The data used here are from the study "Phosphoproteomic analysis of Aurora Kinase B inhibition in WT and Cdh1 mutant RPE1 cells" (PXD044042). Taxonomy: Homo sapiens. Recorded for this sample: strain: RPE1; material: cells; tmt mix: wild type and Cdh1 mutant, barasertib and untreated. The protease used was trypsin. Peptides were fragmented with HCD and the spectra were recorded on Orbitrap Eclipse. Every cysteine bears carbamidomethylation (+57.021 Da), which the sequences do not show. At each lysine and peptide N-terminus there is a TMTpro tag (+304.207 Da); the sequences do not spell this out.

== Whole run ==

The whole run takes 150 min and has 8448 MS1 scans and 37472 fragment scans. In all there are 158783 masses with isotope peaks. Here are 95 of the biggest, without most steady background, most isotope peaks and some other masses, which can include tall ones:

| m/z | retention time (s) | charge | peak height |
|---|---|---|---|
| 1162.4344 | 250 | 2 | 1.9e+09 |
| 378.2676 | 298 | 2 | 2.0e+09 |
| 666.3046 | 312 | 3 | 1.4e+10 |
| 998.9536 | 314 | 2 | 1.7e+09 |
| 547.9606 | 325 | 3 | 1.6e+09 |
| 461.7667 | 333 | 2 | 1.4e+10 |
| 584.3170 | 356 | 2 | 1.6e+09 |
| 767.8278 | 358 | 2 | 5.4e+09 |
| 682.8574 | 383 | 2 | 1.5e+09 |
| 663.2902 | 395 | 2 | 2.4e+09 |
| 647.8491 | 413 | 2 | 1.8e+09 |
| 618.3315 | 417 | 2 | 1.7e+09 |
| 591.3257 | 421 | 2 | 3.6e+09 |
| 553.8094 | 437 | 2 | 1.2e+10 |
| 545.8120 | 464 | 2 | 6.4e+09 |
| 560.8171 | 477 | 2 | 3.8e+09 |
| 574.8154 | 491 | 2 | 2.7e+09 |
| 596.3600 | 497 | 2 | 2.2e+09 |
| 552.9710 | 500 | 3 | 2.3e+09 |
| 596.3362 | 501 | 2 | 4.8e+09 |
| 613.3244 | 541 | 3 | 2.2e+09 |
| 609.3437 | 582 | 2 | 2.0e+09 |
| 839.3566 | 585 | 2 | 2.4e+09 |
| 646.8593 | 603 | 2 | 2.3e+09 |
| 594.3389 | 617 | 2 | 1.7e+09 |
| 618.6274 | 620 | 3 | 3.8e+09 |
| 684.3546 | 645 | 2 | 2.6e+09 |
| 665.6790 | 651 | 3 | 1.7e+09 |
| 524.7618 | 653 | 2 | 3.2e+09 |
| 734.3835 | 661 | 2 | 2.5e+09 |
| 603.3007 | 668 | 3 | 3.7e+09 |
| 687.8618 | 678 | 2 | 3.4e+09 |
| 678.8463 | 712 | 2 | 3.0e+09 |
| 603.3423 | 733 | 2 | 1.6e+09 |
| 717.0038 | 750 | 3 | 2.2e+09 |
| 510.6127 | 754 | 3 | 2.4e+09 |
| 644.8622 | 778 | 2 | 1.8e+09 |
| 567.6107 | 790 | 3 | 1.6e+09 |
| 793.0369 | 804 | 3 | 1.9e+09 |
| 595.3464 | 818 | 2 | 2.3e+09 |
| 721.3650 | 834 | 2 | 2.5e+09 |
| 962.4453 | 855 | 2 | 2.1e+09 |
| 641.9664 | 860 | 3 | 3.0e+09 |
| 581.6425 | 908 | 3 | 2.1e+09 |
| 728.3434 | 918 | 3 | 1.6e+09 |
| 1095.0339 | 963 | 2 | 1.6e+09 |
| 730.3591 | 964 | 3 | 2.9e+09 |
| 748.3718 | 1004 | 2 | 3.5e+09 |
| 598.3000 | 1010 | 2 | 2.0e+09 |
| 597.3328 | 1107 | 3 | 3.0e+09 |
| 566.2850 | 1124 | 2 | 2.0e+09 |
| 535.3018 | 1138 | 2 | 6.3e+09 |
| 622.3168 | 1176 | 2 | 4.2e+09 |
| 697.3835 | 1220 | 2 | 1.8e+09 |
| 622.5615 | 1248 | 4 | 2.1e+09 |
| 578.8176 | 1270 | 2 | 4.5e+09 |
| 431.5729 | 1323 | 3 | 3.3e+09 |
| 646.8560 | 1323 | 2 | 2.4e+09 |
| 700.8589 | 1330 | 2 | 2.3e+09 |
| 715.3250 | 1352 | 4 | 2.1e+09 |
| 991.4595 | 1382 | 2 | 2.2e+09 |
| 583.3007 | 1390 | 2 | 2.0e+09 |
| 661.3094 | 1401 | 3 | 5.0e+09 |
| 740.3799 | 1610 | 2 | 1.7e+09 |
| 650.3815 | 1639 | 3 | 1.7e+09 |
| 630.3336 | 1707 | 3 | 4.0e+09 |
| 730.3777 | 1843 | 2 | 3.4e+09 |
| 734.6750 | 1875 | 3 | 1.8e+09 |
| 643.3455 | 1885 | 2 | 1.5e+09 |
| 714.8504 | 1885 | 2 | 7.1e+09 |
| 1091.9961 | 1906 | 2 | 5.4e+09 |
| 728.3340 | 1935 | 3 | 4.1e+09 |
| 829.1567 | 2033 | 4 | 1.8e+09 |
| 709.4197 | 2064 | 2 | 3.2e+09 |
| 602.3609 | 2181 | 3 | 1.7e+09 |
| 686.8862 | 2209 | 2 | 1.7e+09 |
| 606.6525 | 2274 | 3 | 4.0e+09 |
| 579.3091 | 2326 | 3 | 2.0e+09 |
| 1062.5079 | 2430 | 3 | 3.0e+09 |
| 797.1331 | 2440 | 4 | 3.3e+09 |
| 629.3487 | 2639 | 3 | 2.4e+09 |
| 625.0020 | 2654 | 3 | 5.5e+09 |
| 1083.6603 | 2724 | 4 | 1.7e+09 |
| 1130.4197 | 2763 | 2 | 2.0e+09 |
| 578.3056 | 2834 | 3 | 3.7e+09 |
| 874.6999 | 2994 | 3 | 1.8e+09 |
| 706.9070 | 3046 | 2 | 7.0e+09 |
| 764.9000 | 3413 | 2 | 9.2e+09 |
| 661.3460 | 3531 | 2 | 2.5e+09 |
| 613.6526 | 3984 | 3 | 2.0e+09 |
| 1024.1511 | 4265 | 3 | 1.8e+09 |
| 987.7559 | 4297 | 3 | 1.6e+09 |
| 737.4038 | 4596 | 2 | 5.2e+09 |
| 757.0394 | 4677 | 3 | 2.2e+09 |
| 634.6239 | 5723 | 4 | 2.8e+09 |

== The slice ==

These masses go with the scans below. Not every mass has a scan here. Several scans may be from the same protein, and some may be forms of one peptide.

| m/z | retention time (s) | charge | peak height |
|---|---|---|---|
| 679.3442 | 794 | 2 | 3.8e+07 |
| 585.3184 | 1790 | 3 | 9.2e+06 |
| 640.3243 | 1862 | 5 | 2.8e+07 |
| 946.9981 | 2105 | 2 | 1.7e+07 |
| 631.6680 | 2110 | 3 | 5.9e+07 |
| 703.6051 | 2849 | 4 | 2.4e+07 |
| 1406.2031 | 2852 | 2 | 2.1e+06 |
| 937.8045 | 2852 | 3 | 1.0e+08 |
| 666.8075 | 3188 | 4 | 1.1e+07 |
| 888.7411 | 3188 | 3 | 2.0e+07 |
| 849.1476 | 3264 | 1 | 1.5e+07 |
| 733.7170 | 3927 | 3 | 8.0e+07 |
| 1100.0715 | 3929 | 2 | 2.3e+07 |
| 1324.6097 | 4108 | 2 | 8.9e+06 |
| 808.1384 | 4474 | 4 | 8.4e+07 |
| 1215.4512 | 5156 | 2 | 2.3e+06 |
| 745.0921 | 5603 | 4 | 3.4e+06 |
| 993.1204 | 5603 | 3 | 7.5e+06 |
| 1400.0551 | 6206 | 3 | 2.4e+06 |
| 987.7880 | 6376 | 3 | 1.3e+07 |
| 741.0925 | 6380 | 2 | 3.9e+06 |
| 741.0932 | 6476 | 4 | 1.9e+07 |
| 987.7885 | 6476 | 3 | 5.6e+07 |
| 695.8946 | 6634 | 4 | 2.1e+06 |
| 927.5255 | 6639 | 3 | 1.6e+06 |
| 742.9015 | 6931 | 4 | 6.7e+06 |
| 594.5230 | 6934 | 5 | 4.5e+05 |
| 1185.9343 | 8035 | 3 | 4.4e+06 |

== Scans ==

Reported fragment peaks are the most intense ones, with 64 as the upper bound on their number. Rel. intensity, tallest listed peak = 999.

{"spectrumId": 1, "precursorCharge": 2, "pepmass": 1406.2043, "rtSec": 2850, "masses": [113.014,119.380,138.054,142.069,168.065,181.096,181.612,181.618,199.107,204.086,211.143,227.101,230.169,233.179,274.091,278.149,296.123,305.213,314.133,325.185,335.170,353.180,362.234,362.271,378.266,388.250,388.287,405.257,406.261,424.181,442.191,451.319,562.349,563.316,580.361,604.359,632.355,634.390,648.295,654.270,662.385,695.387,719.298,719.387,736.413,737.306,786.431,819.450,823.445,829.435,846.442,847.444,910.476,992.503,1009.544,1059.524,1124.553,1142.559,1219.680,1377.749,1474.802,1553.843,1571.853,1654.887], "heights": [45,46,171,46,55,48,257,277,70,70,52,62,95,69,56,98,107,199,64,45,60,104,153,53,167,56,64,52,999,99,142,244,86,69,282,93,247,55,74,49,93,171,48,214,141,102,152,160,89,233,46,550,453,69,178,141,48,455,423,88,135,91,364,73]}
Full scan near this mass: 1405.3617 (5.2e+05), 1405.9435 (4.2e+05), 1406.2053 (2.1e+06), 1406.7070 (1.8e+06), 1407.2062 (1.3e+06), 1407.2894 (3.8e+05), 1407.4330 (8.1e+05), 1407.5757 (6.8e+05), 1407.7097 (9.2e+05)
Top hit: TPESQPDT(ph)PPGTPLVSQDEK [very high, 99%]
From: Bifunctional polynucleotide phosphatase/kinase (PNKP, Q96T60)
Peak assignments:
406.26 → b1+
847.44 → b5+
1142.56 → b8-H3PO4+
910.48 → y5+
1219.68 → y8+
1571.85 → y12+
580.36 → y2+
632.36 → b3+
451.32 → y1+
829.44 → b5-H2O+
719.39 → b4+
305.21 → intact tag
1009.54 → y6+
695.39 → y3+
378.27 → a1+
819.45 → a5+
786.43 → y12++
442.19 → int(PESQ)
1059.52 → b7+
1474.80 → y11+
296.12 → int(PES-H2O)
353.18 → int(PPGT)
604.36 → a3+
1553.84 → y12-H2O+
823.45 → y4+
1377.75 → y10+
562.35 → y2-H2O+
1654.89 → y13-H3PO4+
199.11 → int(TP)
563.32 → int(PPGTPL)
314.13 → int(PES)
227.10 → int(PE)
211.14 → int(PL)
654.27 → int(PESQPD)
181.10 → int(TP-H2O)

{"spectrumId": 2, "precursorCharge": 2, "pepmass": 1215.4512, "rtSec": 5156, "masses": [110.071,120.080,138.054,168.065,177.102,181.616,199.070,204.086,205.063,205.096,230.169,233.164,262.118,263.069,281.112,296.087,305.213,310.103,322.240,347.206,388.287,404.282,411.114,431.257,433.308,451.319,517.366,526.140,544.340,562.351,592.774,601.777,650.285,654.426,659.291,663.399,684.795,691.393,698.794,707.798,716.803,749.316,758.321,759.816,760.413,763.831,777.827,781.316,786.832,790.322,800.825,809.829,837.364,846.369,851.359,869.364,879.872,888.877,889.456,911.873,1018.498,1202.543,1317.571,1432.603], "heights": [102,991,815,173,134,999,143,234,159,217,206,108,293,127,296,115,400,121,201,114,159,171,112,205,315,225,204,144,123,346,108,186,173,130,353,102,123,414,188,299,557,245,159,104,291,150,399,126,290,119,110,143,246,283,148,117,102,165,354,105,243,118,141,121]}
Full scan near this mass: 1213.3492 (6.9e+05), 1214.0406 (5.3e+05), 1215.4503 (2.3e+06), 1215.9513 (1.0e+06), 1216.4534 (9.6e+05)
Top hit: not identified

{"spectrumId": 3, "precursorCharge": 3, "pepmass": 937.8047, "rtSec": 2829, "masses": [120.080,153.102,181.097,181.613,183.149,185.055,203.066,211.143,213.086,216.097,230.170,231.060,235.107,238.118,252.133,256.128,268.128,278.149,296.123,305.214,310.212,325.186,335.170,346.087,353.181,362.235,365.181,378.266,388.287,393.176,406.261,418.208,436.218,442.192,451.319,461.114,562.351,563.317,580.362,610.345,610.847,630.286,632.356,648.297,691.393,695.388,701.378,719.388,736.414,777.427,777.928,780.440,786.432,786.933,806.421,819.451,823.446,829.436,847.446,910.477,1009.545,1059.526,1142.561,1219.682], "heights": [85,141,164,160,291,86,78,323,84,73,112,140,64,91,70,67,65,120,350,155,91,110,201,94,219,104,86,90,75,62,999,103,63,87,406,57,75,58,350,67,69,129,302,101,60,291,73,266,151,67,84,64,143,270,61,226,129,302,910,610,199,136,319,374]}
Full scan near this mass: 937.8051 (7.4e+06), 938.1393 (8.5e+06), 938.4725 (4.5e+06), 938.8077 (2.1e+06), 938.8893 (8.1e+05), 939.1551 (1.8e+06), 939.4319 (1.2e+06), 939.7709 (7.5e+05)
The same neutral mass as scan 1, in a different charge state and at about the same time. The peaks in common include that scan's y1+, y2+, y3+, y4+, y5+, y6+, y8+ and y12++.
Top hit: TPESQPDT(ph)PPGTPLVSQDEK [high, 95%]
From: Bifunctional polynucleotide phosphatase/kinase (PNKP, Q96T60)
Peak assignments:
406.26 → b1+
847.45 → b5+
910.48 → y5+
451.32 → y1+
1219.68 → y8+
580.36 → y2+
211.14 → int(PL)
1142.56 → b8-H3PO4+
632.36 → b3+
829.44 → b5-H2O+
695.39 → y3+
183.15 → int(PL-CO)
786.93 → y12++ iso1
719.39 → b4+
819.45 → a5+
353.18 → int(PPGT)
1009.55 → y6+
305.21 → intact tag
786.43 → y12++
1059.53 → b7+
823.45 → y4+
310.21 → int(PLV)
238.12 → int(PGT-H2O)
378.27 → a1+
442.19 → int(PESQ)
777.93 → y12-H2O++ iso1
213.09 → int(PD)
562.35 → y2-H2O+
701.38 → b4-H2O+
216.10 → int(SQ)
252.13 → int(PPG)
610.85 → y8++ iso1
256.13 → int(PGT)
777.43 → y12-H2O++
610.35 → y8++
806.42 → y4-NH3+
691.39 → a4+
563.32 → int(PPGTPL)

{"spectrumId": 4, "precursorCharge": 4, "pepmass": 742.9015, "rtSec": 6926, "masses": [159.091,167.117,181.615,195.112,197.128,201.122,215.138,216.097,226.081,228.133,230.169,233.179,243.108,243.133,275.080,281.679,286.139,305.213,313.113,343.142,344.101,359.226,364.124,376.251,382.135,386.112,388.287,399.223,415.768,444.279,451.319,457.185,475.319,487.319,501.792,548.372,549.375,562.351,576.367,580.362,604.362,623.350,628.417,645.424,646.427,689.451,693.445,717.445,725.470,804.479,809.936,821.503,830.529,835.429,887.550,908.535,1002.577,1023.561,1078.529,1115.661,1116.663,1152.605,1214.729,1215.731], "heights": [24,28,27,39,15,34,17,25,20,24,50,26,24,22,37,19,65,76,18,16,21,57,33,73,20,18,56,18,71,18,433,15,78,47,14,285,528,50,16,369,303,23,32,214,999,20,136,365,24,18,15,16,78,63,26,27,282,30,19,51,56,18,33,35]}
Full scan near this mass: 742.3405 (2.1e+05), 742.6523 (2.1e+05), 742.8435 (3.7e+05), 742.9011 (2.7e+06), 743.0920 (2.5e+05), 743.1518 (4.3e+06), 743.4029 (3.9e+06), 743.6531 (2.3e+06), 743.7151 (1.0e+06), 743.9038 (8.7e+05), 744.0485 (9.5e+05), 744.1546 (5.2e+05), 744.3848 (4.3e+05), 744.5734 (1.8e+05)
Top hit: AVELLGDIVQNCSLEDSQIEK [very high, 99%]
From: Cytochrome b-c1 complex subunit 1, mitochondrial (UQCRC1, P31930)
Peak assignments:
451.32 → y1+
580.36 → y2+
717.45 → b4+
604.36 → b3+
1002.58 → b7+
693.45 → y3+
830.53 → b5+
475.32 → b2+
305.21 → intact tag
376.25 → b1+
286.14 → int(LGD)
1116.66 → b8+ iso1
1115.66 → b8+
562.35 → y2-H2O+
275.08 → int(NC)
1215.73 → b9+ iso1
201.12 → int(SL)
1214.73 → b9+
1023.56 → y6+
908.54 → y5+
887.55 → b6+
216.10 → int(SQ)
228.13 → int(VQ)
243.11 → int(QN)
243.13 → int(EL)
689.45 → a4+
281.68 → y2-H2O++
804.48 → y4-NH3+
1152.61 → y7+
399.22 → int(LLGD)
215.14 → int(EL-CO)
821.50 → y4+
576.37 → a3+

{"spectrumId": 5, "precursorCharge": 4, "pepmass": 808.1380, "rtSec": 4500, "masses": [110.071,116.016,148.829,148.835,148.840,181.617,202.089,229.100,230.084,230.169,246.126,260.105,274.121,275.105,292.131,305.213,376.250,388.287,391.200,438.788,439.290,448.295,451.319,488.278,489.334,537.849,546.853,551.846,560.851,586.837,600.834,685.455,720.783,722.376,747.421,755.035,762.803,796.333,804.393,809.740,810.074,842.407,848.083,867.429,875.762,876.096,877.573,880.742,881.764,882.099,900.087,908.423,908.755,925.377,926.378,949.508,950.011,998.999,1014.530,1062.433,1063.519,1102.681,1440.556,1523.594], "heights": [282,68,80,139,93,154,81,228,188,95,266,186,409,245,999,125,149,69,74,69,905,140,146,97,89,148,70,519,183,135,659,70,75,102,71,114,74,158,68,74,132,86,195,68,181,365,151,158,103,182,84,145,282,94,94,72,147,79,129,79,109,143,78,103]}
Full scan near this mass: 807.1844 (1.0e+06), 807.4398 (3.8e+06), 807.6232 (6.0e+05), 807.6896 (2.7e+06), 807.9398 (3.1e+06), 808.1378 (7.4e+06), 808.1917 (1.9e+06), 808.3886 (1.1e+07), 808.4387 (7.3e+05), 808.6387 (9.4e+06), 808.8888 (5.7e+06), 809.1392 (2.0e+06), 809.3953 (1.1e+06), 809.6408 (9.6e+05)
Top hit: no confident match

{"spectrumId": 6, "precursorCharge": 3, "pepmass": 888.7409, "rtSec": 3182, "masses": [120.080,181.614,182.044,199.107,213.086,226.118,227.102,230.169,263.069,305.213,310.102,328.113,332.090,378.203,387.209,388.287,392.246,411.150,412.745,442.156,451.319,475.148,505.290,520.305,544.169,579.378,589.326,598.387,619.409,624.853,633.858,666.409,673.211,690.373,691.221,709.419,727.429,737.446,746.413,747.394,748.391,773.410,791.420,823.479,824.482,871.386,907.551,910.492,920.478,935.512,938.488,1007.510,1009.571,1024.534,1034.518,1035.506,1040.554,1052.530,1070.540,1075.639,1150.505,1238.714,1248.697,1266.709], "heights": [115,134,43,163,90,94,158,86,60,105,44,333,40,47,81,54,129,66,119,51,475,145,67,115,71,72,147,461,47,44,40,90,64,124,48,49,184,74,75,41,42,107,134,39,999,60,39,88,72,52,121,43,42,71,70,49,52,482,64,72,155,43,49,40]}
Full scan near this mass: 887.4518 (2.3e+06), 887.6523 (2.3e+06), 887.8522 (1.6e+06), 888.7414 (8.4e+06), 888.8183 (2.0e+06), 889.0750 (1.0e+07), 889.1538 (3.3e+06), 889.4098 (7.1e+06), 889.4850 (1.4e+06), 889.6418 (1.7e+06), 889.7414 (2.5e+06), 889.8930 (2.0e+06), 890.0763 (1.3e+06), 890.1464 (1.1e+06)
Top hit: SQS(ph)TTFNPDDM(ox)SEPEFK [moderate, 80%] / SQST(ph)TFNPDDM(ox)SEPEFK [very low, 10%] / SQSTT(ph)FNPDDM(ox)SEPEFK [very low, 5%]
The doubt is over which residue is modified.
From: Liprin-beta-1 (PPFIBP1, Q86W92)
Peak assignments under the best match:
824.48 → y4+
1052.53 → b7-H3PO4+
451.32 → y1+
598.39 → y2+
328.11 → int(PDD)
727.43 → y3+
199.11 → int(EP-CO)
227.10 → int(EP)
1150.51 → b7+
589.33 → b3-H3PO4+
475.15 → int(PDDM(ox))
791.42 → b5-H3PO4+
392.25 → b1+
690.37 → b4-H3PO4+
938.49 → b6-H3PO4+
412.75 → y4++
120.08 → immonium F
520.31 → b2+
305.21 → intact tag
213.09 → int(PD)
871.39 → b5-H2O+
263.07 → int(DM(ox))
935.51 → y5-H2O+
1040.55 → y6+
442.16 → int(NPDD)
709.42 → y3-H2O+
691.22 → int(PDDM(ox)SE)

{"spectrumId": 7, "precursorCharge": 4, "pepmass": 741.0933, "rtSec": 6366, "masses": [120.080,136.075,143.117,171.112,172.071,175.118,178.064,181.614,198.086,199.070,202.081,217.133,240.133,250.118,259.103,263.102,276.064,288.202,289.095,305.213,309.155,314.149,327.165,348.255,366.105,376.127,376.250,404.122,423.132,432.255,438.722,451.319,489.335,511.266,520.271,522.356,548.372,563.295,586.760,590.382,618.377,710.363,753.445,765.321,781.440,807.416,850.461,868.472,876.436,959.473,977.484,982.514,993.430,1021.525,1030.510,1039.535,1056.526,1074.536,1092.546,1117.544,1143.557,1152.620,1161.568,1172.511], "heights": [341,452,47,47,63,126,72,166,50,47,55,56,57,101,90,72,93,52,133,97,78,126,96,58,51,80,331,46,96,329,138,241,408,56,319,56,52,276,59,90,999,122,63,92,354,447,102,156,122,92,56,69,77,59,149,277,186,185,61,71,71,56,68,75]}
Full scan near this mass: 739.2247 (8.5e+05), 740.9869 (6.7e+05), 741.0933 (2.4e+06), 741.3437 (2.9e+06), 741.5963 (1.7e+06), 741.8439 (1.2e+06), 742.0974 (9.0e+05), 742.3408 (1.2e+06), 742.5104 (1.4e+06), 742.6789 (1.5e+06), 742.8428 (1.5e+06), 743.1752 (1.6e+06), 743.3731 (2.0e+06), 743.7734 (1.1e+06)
Top hit: ALEYSNGIFDCQSPTS(ph)PFMGSLR [very high, 99%]
From: Liprin-beta-1 (PPFIBP1, Q86W92)
Peak assignments:
618.38 → b3+
136.08 → immonium Y
807.42 → y7+
489.34 → b2+
781.44 → b4+
120.08 → immonium F
376.25 → b1+
432.26 → y4+
1039.54 → b7+
563.30 → y5+
1074.54 → y10-H3PO4+
868.47 → b5+
438.72 → y8-H3PO4++
289.10 → int(CQ)
175.12 → y1+
710.36 → y6+
876.44 → y8-H3PO4+
850.46 → b5-H2O+
305.21 → intact tag
423.13 → int(FDC)
276.06 → int(DC)
765.32 → y13-H2O++
259.10 → int(SNG)
590.38 → a3+
376.13 → int(CQS)
1172.51 → y10+
263.10 → int(FD)
982.51 → b6+
1161.57 → y11-H3PO4+
172.07 → int(NG)
753.45 → a4+
586.76 → y10++
1021.53 → b7-H2O+
348.26 → a1+
977.48 → y9-H3PO4+
1152.62 → b8+
202.08 → int(SN)
288.20 → y2+
366.11 → int(PTS(ph))
171.11 → int(GI)
143.12 → int(GI-CO)
404.12 → int(DCQ)

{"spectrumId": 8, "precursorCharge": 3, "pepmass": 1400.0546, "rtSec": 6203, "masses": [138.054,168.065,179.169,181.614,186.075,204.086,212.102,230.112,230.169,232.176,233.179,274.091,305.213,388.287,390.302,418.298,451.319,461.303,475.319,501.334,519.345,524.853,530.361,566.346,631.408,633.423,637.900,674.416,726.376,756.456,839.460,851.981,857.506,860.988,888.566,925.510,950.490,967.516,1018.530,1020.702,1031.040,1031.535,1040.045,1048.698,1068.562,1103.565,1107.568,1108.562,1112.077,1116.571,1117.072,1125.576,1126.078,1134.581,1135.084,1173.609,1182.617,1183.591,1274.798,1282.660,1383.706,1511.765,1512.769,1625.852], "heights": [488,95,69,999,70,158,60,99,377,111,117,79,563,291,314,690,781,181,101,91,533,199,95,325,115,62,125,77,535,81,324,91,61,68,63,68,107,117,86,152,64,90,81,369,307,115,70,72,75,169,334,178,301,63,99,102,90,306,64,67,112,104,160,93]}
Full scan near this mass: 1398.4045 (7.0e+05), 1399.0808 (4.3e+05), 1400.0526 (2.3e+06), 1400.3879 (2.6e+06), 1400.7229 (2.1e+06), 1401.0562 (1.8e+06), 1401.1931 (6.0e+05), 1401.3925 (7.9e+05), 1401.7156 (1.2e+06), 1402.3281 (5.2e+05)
Top hit: LTPKPETS(ph)FEENDGNIILGATVDTQLCDK [moderate, 70%] / LTPKPET(ph)SFEENDGNIILGATVDTQLCDK [very low, 30%]
The doubt is over which residue is modified.
From: Liprin-beta-1 (PPFIBP1, Q86W92)
Peak assignments under the best match:
451.32 → y1+
418.30 → b1+
305.21 → intact tag
726.38 → y3+
519.35 → b2+
1048.70 → b4+
1117.07 → y18-H2O++
566.35 → y2+
839.46 → y4+
390.30 → a1+
1068.56 → y6+
1183.59 → y7+
1126.08 → y18++
524.85 → b4++
1125.58 → b15-H3PO4++
1512.77 → y11+ iso1
1020.70 → a4+
637.90 → b6++
967.52 → y5+
631.41 → int(TPK)
1383.71 → y9+
950.49 → y5-NH3+
1511.77 → y11+
230.11 → int(TQ)
530.36 → int(PK)
501.33 → b2-H2O+
756.46 → int(PKPE)
1040.05 → b13-H3PO4++
925.51 → b11-H3PO4++
860.99 → b10-H3PO4++
1282.66 → y8+
1274.80 → b6+
857.51 → int(PKPET)
212.10 → int(TQ-H2O)

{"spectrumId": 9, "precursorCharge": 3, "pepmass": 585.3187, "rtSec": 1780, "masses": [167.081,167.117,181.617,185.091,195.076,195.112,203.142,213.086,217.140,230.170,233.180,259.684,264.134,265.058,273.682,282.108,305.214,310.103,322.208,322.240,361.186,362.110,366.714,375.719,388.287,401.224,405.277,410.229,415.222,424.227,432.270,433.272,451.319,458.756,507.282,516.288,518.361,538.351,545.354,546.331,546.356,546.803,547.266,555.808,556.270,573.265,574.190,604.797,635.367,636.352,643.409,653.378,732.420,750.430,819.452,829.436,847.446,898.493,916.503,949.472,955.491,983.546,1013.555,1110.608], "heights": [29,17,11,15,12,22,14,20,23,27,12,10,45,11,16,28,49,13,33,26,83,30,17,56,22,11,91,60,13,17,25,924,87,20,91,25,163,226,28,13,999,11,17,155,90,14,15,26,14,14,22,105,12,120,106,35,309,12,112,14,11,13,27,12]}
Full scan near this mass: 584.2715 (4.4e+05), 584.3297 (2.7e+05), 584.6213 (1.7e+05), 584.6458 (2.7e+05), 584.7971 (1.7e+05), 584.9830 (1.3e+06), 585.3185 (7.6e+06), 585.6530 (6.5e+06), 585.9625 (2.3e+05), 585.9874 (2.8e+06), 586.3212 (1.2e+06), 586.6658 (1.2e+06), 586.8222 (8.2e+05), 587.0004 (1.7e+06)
Top hit: QIPPPS(ph)PDSK [very high, 99%]
From: Liprin-beta-1 (PPFIBP1, Q86W92)
Peak assignments:
546.36 → b2+
433.27 → b1+
538.35 → y2+
518.36 → a2+
555.81 → y8-H3PO4++
750.43 → y4+
916.50 → y6-H3PO4+
819.45 → y5-H3PO4+
653.38 → y3+
507.28 → y7-H3PO4++
405.28 → a1+
556.27 → y7++
451.32 → y1+
410.23 → y5-H3PO4++
375.72 → y4++
305.21 → intact tag
362.11 → int(PPS(ph))
1013.56 → y7-H3PO4+
604.80 → y8++
643.41 → b3+
195.11 → int(PP)
213.09 → int(PD)
458.76 → y6-H3PO4++
547.27 → y7-H2O++
366.71 → y4-H2O++
167.12 → int(PP-CO)
185.09 → int(PD-CO)
574.19 → int(PPS(ph)PD)
636.35 → y3-NH3+
635.37 → y3-H2O+
732.42 → y4-H2O+
1110.61 → y8-H3PO4+
265.06 → int(PS(ph))

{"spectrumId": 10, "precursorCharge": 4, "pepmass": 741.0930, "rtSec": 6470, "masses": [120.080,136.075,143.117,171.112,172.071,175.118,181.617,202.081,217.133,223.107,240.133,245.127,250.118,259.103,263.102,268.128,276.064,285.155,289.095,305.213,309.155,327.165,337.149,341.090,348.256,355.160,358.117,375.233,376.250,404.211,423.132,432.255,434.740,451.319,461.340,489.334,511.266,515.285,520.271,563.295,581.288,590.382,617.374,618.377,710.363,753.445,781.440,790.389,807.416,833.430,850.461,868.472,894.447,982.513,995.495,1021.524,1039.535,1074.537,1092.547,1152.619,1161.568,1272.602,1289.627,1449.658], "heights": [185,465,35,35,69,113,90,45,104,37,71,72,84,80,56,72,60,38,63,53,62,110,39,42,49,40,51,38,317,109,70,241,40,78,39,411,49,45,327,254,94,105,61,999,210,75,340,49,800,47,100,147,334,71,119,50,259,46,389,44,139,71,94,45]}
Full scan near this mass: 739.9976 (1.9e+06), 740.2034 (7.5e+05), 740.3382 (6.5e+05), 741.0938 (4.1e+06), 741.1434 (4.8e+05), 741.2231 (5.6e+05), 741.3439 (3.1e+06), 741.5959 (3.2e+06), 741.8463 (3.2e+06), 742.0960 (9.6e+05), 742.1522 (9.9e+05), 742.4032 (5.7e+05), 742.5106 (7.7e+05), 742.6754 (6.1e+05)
The same precursor as scan 7, but 2 min later. A modification may sit on another residue here, which would move the fragments between the two sites. Recurring here: scan 7's b6+, b7+, b8+, y1+, y4+, y5+, y6+ and y7+.
Top hit: ALEYSNGIFDCQS(ph)PTSPFMGSLR [very high, 99%]
From: Liprin-beta-1 (PPFIBP1, Q86W92)
Peak assignments:
618.38 → b3+
807.42 → y7+
136.08 → immonium Y
489.33 → b2+
1092.55 → y10+
781.44 → b4+
894.45 → y8+
376.25 → b1+
1039.54 → b7+
563.30 → y5+
432.26 → y4+
710.36 → y6+
120.08 → immonium F
868.47 → b5+
1161.57 → y11-H3PO4+
995.50 → y9+
175.12 → y1+
404.21 → y7++
590.38 → a3+
217.13 → int(PF-CO)
850.46 → b5-H2O+
581.29 → y11-H3PO4++
1289.63 → y12-H3PO4+
259.10 → int(SNG)
753.45 → a4+
245.13 → int(PF)
982.51 → b6+
423.13 → int(FDC)
172.07 → int(NG)
289.10 → int(CQ)
276.06 → int(DC)
263.10 → int(FD)
305.21 → intact tag
1021.52 → b7-H2O+
348.26 → a1+
790.39 → y7-NH3+
1074.54 → y10-H2O+
202.08 → int(SN)
1449.66 → y13-H3PO4+
1152.62 → b8+
461.34 → a2+
285.16 → int(NGI)
375.23 → y3+
143.12 → int(GI-CO)
171.11 → int(GI)

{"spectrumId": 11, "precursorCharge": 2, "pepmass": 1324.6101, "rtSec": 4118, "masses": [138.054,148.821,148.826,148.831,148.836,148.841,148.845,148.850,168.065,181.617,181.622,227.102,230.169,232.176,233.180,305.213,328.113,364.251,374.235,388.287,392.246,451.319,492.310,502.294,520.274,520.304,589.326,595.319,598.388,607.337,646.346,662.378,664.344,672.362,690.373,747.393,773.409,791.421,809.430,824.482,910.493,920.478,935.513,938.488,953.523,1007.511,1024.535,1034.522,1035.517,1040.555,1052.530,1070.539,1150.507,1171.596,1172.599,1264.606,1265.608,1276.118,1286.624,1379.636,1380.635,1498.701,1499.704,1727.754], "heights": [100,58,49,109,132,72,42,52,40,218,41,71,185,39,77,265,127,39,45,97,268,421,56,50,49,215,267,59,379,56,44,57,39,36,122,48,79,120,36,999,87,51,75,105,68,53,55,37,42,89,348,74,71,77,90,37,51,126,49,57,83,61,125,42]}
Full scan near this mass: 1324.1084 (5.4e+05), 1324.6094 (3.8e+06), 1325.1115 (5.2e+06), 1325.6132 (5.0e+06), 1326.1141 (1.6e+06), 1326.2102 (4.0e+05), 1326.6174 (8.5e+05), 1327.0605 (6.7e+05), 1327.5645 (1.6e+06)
Top hit: SQST(ph)TFNPDDMSEPEFK [low, 60%] / SQSTT(ph)FNPDDMSEPEFK [very low, 30%] / SQS(ph)TTFNPDDMSEPEFK [very low, 10%]
The doubt is over which residue is modified.
From: Liprin-beta-1 (PPFIBP1, Q86W92)
Peak assignments under the best match:
824.48 → y4+
451.32 → y1+
598.39 → y2+
1052.53 → b7-H3PO4+
392.25 → b1+
589.33 → b3-H2O+
305.21 → intact tag
520.30 → b2+
328.11 → int(PDD)
690.37 → b4-H3PO4+
791.42 → b5-H3PO4+
938.49 → b6-H3PO4+
1172.60 → y7+ iso1
1040.56 → y6+
1380.64 → b10-H3PO4+ iso1
1171.60 → y7+
935.51 → y5-H2O+
1150.51 → b7+
227.10 → int(EP)
953.52 → y5+
1498.70 → y10+
1379.64 → b10-H3PO4+
492.31 → a2+
607.34 → b3+
1265.61 → b9-H3PO4+ iso1
502.29 → b2-H2O+
1286.62 → y8+
364.25 → a1+
1264.61 → b9-H3PO4+

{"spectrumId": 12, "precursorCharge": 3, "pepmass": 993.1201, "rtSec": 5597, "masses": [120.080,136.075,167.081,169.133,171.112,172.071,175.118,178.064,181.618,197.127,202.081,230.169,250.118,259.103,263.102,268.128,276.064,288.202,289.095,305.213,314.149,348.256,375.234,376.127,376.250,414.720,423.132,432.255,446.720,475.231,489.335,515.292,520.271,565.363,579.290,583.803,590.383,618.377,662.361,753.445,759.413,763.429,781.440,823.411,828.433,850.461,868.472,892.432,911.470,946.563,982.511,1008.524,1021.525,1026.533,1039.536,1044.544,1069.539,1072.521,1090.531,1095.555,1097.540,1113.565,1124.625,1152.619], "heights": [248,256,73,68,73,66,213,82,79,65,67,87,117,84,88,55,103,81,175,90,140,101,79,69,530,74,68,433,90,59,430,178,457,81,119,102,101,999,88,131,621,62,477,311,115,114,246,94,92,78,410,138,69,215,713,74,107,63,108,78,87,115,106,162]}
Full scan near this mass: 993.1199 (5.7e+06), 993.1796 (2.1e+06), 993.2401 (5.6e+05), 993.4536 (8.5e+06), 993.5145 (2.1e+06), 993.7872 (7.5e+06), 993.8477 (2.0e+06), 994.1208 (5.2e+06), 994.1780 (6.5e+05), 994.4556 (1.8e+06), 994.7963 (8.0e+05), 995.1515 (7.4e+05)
Relative to scan 7, the neutral mass is about 15.99 Da heavier. The peaks in common include scan 7's b4+, b5+, b6+, b7+, b8+, y1+, y2+ and y4+. Shifted by that mass: that scan's y5+ to 579.29, y7+ to 823.41.
Top hit: ALEYSNGIFDCQSPTS(ph)PFM(ox)GSLR [high, 95%]
From: Liprin-beta-1 (PPFIBP1, Q86W92)
Peak assignments:
618.38 → b3+
1039.54 → b7+
759.41 → y7-CH4SO+
376.25 → b1+
781.44 → b4+
432.26 → y4+
489.34 → b2+
982.51 → b6+
823.41 → y7+
136.08 → immonium Y
120.08 → immonium F
868.47 → b5+
175.12 → y1+
515.29 → y5-CH4SO+
289.10 → int(CQ)
1152.62 → b8+
753.45 → a4+
579.29 → y5+
850.46 → b5-H2O+
1090.53 → y10-H3PO4+
1124.63 → a8+
276.06 → int(DC)
590.38 → a3+
348.26 → a1+
892.43 → y8-H3PO4+
446.72 → y8-H3PO4++
305.21 → intact tag
263.10 → int(FD)
662.36 → y6-CH4SO+
259.10 → int(SNG)
288.20 → y2+
375.23 → y3+
171.11 → int(GI)
1021.53 → b7-H2O+
376.13 → int(CQS)
423.13 → int(FDC)
202.08 → int(SN)
172.07 → int(NG)
763.43 → b4-H2O+

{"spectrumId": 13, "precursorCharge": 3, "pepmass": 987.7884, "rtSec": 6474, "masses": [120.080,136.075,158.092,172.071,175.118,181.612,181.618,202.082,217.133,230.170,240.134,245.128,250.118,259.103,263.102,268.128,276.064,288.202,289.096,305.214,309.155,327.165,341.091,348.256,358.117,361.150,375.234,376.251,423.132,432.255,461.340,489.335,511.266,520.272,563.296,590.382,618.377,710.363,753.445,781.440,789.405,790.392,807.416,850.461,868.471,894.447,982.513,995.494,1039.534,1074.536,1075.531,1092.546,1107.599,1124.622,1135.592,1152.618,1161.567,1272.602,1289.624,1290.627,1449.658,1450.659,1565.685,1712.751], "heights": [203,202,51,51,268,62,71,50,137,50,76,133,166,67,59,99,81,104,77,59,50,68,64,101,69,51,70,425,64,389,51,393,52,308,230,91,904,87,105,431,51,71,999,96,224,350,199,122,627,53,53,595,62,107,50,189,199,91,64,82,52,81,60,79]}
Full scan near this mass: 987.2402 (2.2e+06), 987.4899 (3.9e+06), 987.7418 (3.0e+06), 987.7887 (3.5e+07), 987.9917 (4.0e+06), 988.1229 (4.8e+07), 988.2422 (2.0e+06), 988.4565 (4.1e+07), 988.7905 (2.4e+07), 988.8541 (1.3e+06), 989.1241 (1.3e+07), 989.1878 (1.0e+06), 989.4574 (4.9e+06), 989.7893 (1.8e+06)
Same neutral mass as scan 10, in a different charge state and at about the same time. Shared peaks include that scan's y3+, y4+, y5+, y6+, y7+, y8+, y9+ and y10+.
Top hit: ALEYSNGIFDCQS(ph)PTSPFMGSLR [very high, 99%]
From: Liprin-beta-1 (PPFIBP1, Q86W92)
Peak assignments:
807.42 → y7+
618.38 → b3+
1039.53 → b7+
1092.55 → y10+
781.44 → b4+
376.25 → b1+
489.34 → b2+
432.26 → y4+
894.45 → y8+
175.12 → y1+
563.30 → y5+
868.47 → b5+
120.08 → immonium F
136.08 → immonium Y
1161.57 → y11-H3PO4+
982.51 → b6+
1152.62 → b8+
217.13 → int(PF-CO)
245.13 → int(PF)
995.49 → y9+
1124.62 → a8+
753.45 → a4+
288.20 → y2+
348.26 → a1+
850.46 → b5-H2O+
590.38 → a3+
710.36 → y6+
1290.63 → y12-H3PO4+ iso1
1450.66 → y13-H3PO4+ iso1
276.06 → int(DC)
289.10 → int(CQ)
790.39 → y7-NH3+
375.23 → y3+
259.10 → int(SNG)
423.13 → int(FDC)
1289.62 → y12-H3PO4+
263.10 → int(FD)
305.21 → intact tag
1075.53 → y10-H2O+ iso1
1074.54 → y10-H2O+
1449.66 → y13-H3PO4+
789.41 → y7-H2O+
172.07 → int(NG)
158.09 → y1-NH3+
461.34 → a2+
202.08 → int(SN)
1135.59 → b8-NH3+

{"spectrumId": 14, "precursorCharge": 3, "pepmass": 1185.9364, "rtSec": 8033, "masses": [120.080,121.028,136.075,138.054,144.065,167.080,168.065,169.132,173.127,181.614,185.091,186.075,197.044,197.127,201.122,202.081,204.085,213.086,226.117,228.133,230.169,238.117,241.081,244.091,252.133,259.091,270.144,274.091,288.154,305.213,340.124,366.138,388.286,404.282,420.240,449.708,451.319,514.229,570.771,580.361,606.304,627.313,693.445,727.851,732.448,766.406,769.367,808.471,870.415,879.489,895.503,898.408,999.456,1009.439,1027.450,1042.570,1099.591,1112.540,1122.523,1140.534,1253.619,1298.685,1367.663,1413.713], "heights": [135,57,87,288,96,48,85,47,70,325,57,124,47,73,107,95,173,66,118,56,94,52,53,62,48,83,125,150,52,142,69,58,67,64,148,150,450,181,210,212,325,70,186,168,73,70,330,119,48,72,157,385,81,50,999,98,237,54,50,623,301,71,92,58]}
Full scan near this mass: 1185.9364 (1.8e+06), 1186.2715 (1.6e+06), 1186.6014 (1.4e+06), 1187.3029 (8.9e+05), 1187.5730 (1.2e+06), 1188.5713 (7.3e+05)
Top hit: DGEYEELLNSSSISSLLDAQGFSDLEK with an M+1 precursor [very high, 99%]
From: Liprin-beta-1 (PPFIBP1, Q86W92)
Peak assignments:
1027.45 → b6+
1140.53 → b7+
451.32 → y1+
898.41 → b5+
769.37 → b4+
606.30 → b3+
1253.62 → b8+
1099.59 → y7+
580.36 → y2+
693.45 → y3+
895.50 → y5+
420.24 → b1+
305.21 → intact tag
120.08 → immonium F
270.14 → int(SSI-H2O)
808.47 → y4+
201.12 → int(SI)
1042.57 → y6+
202.08 → int(NS)
1367.66 → b9+
136.08 → immonium Y
259.09 → int(EE)
999.46 → a6+
1298.69 → y9+
173.13 → int(SI-CO)
1413.71 → y10+
228.13 → int(LN)
1112.54 → a7+
241.08 → int(EE-H2O)
288.15 → int(SSI)
1122.52 → b7-H2O+
1009.44 → b6-H2O+
870.42 → a5+

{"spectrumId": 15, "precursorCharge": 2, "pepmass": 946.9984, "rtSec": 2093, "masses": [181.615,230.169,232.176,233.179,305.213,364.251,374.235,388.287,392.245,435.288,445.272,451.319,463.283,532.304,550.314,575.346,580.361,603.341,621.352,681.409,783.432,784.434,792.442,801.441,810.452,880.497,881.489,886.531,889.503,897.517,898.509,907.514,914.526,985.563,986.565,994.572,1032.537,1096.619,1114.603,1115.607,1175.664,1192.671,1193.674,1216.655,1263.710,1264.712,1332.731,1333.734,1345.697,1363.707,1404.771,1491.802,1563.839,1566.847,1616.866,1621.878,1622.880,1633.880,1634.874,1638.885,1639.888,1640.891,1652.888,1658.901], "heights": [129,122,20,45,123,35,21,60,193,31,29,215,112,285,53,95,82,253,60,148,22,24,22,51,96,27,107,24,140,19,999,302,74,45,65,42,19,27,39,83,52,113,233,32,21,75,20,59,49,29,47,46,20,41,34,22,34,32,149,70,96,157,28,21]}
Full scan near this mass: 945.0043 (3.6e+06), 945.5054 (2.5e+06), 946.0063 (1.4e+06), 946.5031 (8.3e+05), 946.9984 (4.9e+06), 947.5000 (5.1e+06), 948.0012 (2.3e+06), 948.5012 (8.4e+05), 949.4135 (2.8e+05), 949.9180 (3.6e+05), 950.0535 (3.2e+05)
Top hit: SAS(ph)APTLAETEK [high, 85%] / SASAPT(ph)LAETEK [very low, 15%]
The doubt is over which residue is modified.
From: a variant or close relative of Liprin-beta-1 (PPFIBP1, Q86W92)
Peak assignments under the best match:
532.30 → b3-H3PO4+
603.34 → b4-H3PO4+
451.32 → y1+
392.25 → b1+
681.41 → y3+
305.21 → intact tag
1192.67 → y8+
463.28 → b2+
881.49 → y5+
810.45 → y4+
580.36 → y2+
914.53 → b7-H3PO4+
801.44 → b6-H3PO4+
985.56 → b8-H3PO4+
994.57 → y6+
1114.60 → b9-H3PO4+
364.25 → a1+
435.29 → a2+
445.27 → b2-H2O+
792.44 → y4-H2O+
1263.71 → y9+
1332.73 → y10-H3PO4+

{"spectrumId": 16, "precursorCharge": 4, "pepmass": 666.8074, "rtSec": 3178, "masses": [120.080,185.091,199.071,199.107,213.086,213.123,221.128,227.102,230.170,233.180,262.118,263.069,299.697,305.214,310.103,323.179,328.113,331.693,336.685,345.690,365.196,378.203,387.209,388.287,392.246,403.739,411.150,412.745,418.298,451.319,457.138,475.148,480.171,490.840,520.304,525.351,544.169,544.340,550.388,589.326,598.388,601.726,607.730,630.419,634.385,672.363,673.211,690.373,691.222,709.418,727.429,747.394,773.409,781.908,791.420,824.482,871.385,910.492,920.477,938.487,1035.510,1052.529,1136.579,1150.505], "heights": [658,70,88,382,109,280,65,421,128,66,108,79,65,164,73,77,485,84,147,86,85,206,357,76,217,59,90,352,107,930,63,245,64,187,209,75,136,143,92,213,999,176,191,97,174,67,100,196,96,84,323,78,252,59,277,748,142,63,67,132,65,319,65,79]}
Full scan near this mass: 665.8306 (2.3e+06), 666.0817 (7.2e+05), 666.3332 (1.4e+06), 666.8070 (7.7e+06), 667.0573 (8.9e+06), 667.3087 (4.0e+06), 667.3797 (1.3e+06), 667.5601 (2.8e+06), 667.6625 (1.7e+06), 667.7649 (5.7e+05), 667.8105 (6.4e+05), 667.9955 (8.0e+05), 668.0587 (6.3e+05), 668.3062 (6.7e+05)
Top hit: SQS(ph)TTFNPDDM(ox)SEPEFK [high, 95%]
From: Liprin-beta-1 (PPFIBP1, Q86W92)
Peak assignments:
598.39 → y2+
451.32 → y1+
824.48 → y4+
120.08 → immonium F
328.11 → int(PDD)
227.10 → int(EP)
199.11 → int(EP-CO)
412.75 → y4++
727.43 → y3+
1052.53 → b7-H3PO4+
791.42 → b5-H3PO4+
475.15 → int(PDDM(ox))
392.25 → b1+
589.33 → b3-H3PO4+
520.30 → b2+
690.37 → b4-H3PO4+
305.21 → intact tag
871.39 → b5-H2O+
938.49 → b6-H3PO4+
213.09 → int(PD)
262.12 → int(FN)
691.22 → int(PDDM(ox)SE)
709.42 → y3-H2O+
263.07 → int(DM(ox))
1150.51 → b7+
185.09 → int(PD-CO)
299.70 → y2++
403.74 → y4-H2O++

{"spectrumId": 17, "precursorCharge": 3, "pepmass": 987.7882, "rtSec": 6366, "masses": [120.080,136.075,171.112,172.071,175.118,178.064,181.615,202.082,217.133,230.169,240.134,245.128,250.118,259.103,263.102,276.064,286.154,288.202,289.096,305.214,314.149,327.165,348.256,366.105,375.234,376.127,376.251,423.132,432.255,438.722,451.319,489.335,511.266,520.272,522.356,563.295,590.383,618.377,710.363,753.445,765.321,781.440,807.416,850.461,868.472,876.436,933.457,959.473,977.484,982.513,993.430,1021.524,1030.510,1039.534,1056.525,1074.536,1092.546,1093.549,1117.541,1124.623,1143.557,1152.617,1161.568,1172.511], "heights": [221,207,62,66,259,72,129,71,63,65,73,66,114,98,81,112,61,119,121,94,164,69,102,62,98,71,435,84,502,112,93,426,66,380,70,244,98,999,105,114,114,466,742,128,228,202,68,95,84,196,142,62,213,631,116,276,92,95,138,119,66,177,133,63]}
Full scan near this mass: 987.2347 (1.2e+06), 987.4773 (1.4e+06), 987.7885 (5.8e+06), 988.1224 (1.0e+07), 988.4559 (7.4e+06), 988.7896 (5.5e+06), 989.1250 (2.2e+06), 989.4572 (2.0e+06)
Same neutral mass as scan 10, at another charge, but 2 min earlier. A modification may sit on another residue here, which would move the fragments between the two sites. The peaks in common include scan 10's b7+, b8+, y1+, y3+, y4+, y5+, y6+ and y7+.
Top hit: ALEYSNGIFDCQSPTS(ph)PFMGSLR [very high, 98%]
From: Liprin-beta-1 (PPFIBP1, Q86W92)
Peak assignments:
618.38 → b3+
807.42 → y7+
1039.53 → b7+
432.26 → y4+
781.44 → b4+
376.25 → b1+
489.34 → b2+
1074.54 → y10-H3PO4+
175.12 → y1+
563.30 → y5+
868.47 → b5+
120.08 → immonium F
136.08 → immonium Y
876.44 → y8-H3PO4+
982.51 → b6+
1152.62 → b8+
1161.57 → y11-H3PO4+
850.46 → b5-H2O+
289.10 → int(CQ)
288.20 → y2+
1124.62 → a8+
753.45 → a4+
765.32 → y13-H2O++
276.06 → int(DC)
438.72 → y8-H3PO4++
710.36 → y6+
348.26 → a1+
375.23 → y3+
590.38 → a3+
259.10 → int(SNG)
305.21 → intact tag
423.13 → int(FDC)
977.48 → y9-H3PO4+
263.10 → int(FD)
202.08 → int(SN)
376.13 → int(CQS)
245.13 → int(PF)
172.07 → int(NG)
1172.51 → y10+
217.13 → int(PF-CO)
171.11 → int(GI)
366.11 → int(PTS(ph))
1021.52 → b7-H2O+

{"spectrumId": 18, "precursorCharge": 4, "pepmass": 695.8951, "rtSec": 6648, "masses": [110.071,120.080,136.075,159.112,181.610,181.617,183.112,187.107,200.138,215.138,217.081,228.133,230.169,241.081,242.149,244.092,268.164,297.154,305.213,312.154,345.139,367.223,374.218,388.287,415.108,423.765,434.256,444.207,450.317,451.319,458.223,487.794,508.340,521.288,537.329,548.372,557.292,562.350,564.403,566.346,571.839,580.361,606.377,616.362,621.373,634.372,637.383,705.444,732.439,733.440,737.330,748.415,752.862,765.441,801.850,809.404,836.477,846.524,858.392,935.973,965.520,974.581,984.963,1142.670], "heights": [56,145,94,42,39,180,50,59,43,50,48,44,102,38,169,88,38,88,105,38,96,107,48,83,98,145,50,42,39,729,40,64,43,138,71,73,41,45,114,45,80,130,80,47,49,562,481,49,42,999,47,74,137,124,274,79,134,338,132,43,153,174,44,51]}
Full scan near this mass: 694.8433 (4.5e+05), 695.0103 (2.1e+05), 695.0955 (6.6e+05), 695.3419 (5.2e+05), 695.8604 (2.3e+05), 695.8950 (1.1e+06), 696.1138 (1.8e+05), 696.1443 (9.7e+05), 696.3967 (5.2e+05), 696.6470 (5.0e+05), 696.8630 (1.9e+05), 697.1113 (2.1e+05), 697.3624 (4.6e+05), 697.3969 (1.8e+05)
Top hit: ESLVLQVSVLTDQVEAQGEK [very high, 99%]
From: Liprin-beta-1 (PPFIBP1, Q86W92)
Peak assignments:
733.44 → b4+
451.32 → y1+
634.37 → b3+
637.38 → y3+
846.52 → b5+
974.58 → b6+
242.15 → int(LQ)
965.52 → y6+
521.29 → b2+
836.48 → y5+
580.36 → y2+
765.44 → y4+
305.21 → intact tag
345.14 → int(TDQ)
244.09 → int(DQ)
606.38 → a3+
748.42 → y4-NH3+
187.11 → int(VS)
1142.67 → b8-H2O+
434.26 → b1+
215.14 → int(LT)
705.44 → a4+
217.08 → int(TD)
374.22 → y4-H2O++
616.36 → b3-H2O+
562.35 → y2-H2O+
228.13 → int(QV)
200.14 → int(QV-CO)
159.11 → int(VS-CO)
444.21 → int(TDQV)
458.22 → int(LTDQ)

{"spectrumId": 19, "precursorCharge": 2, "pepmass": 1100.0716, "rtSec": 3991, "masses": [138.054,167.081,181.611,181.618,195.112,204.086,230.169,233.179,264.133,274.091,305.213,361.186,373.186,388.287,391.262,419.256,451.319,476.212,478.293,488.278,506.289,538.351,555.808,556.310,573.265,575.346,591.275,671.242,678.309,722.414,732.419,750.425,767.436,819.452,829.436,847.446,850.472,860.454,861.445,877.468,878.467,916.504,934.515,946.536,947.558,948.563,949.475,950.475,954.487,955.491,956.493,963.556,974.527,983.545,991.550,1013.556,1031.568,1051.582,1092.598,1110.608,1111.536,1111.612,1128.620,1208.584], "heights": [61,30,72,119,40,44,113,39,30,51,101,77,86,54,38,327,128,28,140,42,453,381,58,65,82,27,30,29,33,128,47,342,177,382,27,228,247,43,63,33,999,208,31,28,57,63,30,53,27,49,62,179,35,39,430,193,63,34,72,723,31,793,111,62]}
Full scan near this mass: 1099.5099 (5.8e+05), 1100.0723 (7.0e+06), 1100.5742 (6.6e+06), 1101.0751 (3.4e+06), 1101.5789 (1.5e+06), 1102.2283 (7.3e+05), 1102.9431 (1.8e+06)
Against scan 9, this peptide measures about 445.19 Da heavier. Shared peaks include that scan's y1+ and y2+. Shifted by that mass: scan 9's b1+ to 878.47 (b5+ here), b2+ to 991.55 (b6+ here).
Top hit: NSPFQIPPPS(ph)PDSK [very high, 99%]
From: Liprin-beta-1 (PPFIBP1, Q86W92)
Peak assignments:
878.47 → b5+
1111.61 → y8-H3PO4+ iso1
1110.61 → y8-H3PO4+
506.29 → b2+
991.55 → b6+
819.45 → y5-H3PO4+
538.35 → y2+
419.26 → b1+
850.47 → a5+
916.50 → y6-H3PO4+
1013.56 → y7-H3PO4+
963.56 → a6+
478.29 → a2+
451.32 → y1+
305.21 → intact tag
373.19 → int(PFQ)
556.31 → y8-H3PO4++ iso1
861.45 → b5-NH3+
1208.58 → y8+
555.81 → y8-H3PO4++
732.42 → y4-H2O+
860.45 → b5-H2O+
488.28 → b2-H2O+
195.11 → int(PP)
391.26 → a1+
974.53 → b6-NH3+
1111.54 → y7+
671.24 → int(PPPS(ph)PD)
575.35 → a3+

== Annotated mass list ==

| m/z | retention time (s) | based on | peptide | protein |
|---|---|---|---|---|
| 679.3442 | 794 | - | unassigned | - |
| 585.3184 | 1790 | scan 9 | QIPPPS(ph)PDSK | PPFIBP1 |
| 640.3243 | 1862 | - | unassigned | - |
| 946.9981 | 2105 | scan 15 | SAS(ph)APTLAETEK (site uncertain) | a variant or close relative of PPFIBP1 |
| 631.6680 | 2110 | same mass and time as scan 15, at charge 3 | SAS(ph)APTLAETEK (site uncertain) | a variant or close relative of PPFIBP1 |
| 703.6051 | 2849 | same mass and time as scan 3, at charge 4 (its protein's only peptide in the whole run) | TPESQPDT(ph)PPGTPLVSQDEK | PNKP (rests on one peptide) |
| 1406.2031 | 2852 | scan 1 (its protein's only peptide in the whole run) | TPESQPDT(ph)PPGTPLVSQDEK | PNKP (rests on one peptide) |
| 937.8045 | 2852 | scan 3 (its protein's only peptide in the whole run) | TPESQPDT(ph)PPGTPLVSQDEK | PNKP (rests on one peptide) |
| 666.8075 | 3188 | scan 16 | SQS(ph)TTFNPDDM(ox)SEPEFK | PPFIBP1 |
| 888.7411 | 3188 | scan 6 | SQS(ph)TTFNPDDM(ox)SEPEFK (site uncertain) | PPFIBP1 |
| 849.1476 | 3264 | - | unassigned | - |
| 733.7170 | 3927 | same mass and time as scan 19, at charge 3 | NSPFQIPPPS(ph)PDSK | PPFIBP1 |
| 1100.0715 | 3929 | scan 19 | NSPFQIPPPS(ph)PDSK | PPFIBP1 |
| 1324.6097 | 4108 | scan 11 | SQST(ph)TFNPDDMSEPEFK (site uncertain) | PPFIBP1 |
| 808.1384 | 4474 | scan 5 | unassigned | - |
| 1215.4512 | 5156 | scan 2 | unassigned | - |
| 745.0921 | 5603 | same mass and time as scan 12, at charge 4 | ALEYSNGIFDCQSPTS(ph)PFM(ox)GSLR | PPFIBP1 |
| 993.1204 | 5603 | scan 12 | ALEYSNGIFDCQSPTS(ph)PFM(ox)GSLR | PPFIBP1 |
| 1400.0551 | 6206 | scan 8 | LTPKPETS(ph)FEENDGNIILGATVDTQLCDK (site uncertain) | PPFIBP1 |
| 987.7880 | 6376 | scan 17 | ALEYSNGIFDCQSPTS(ph)PFMGSLR | PPFIBP1 |
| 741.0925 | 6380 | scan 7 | ALEYSNGIFDCQSPTS(ph)PFMGSLR | PPFIBP1 |
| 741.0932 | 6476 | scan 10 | ALEYSNGIFDCQS(ph)PTSPFMGSLR | PPFIBP1 |
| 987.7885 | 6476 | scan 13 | ALEYSNGIFDCQS(ph)PTSPFMGSLR | PPFIBP1 |
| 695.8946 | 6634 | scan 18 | ESLVLQVSVLTDQVEAQGEK | PPFIBP1 |
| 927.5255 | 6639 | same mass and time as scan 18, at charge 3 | ESLVLQVSVLTDQVEAQGEK | PPFIBP1 |
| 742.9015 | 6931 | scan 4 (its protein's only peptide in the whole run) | AVELLGDIVQNCSLEDSQIEK | UQCRC1 (rests on one peptide) |
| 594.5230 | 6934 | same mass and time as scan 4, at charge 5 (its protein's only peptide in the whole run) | AVELLGDIVQNCSLEDSQIEK | UQCRC1 (rests on one peptide) |
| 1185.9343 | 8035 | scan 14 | DGEYEELLNSSSISSLLDAQGFSDLEK with an M+1 precursor | PPFIBP1 |

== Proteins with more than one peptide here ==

- Scans 6, 7, 8, 9, 10, 11, 12, 13, 14, 15, 16, 17, 18 and 19: 8 peptides of Liprin-beta-1 (PPFIBP1, Q86W92) or of its close relatives.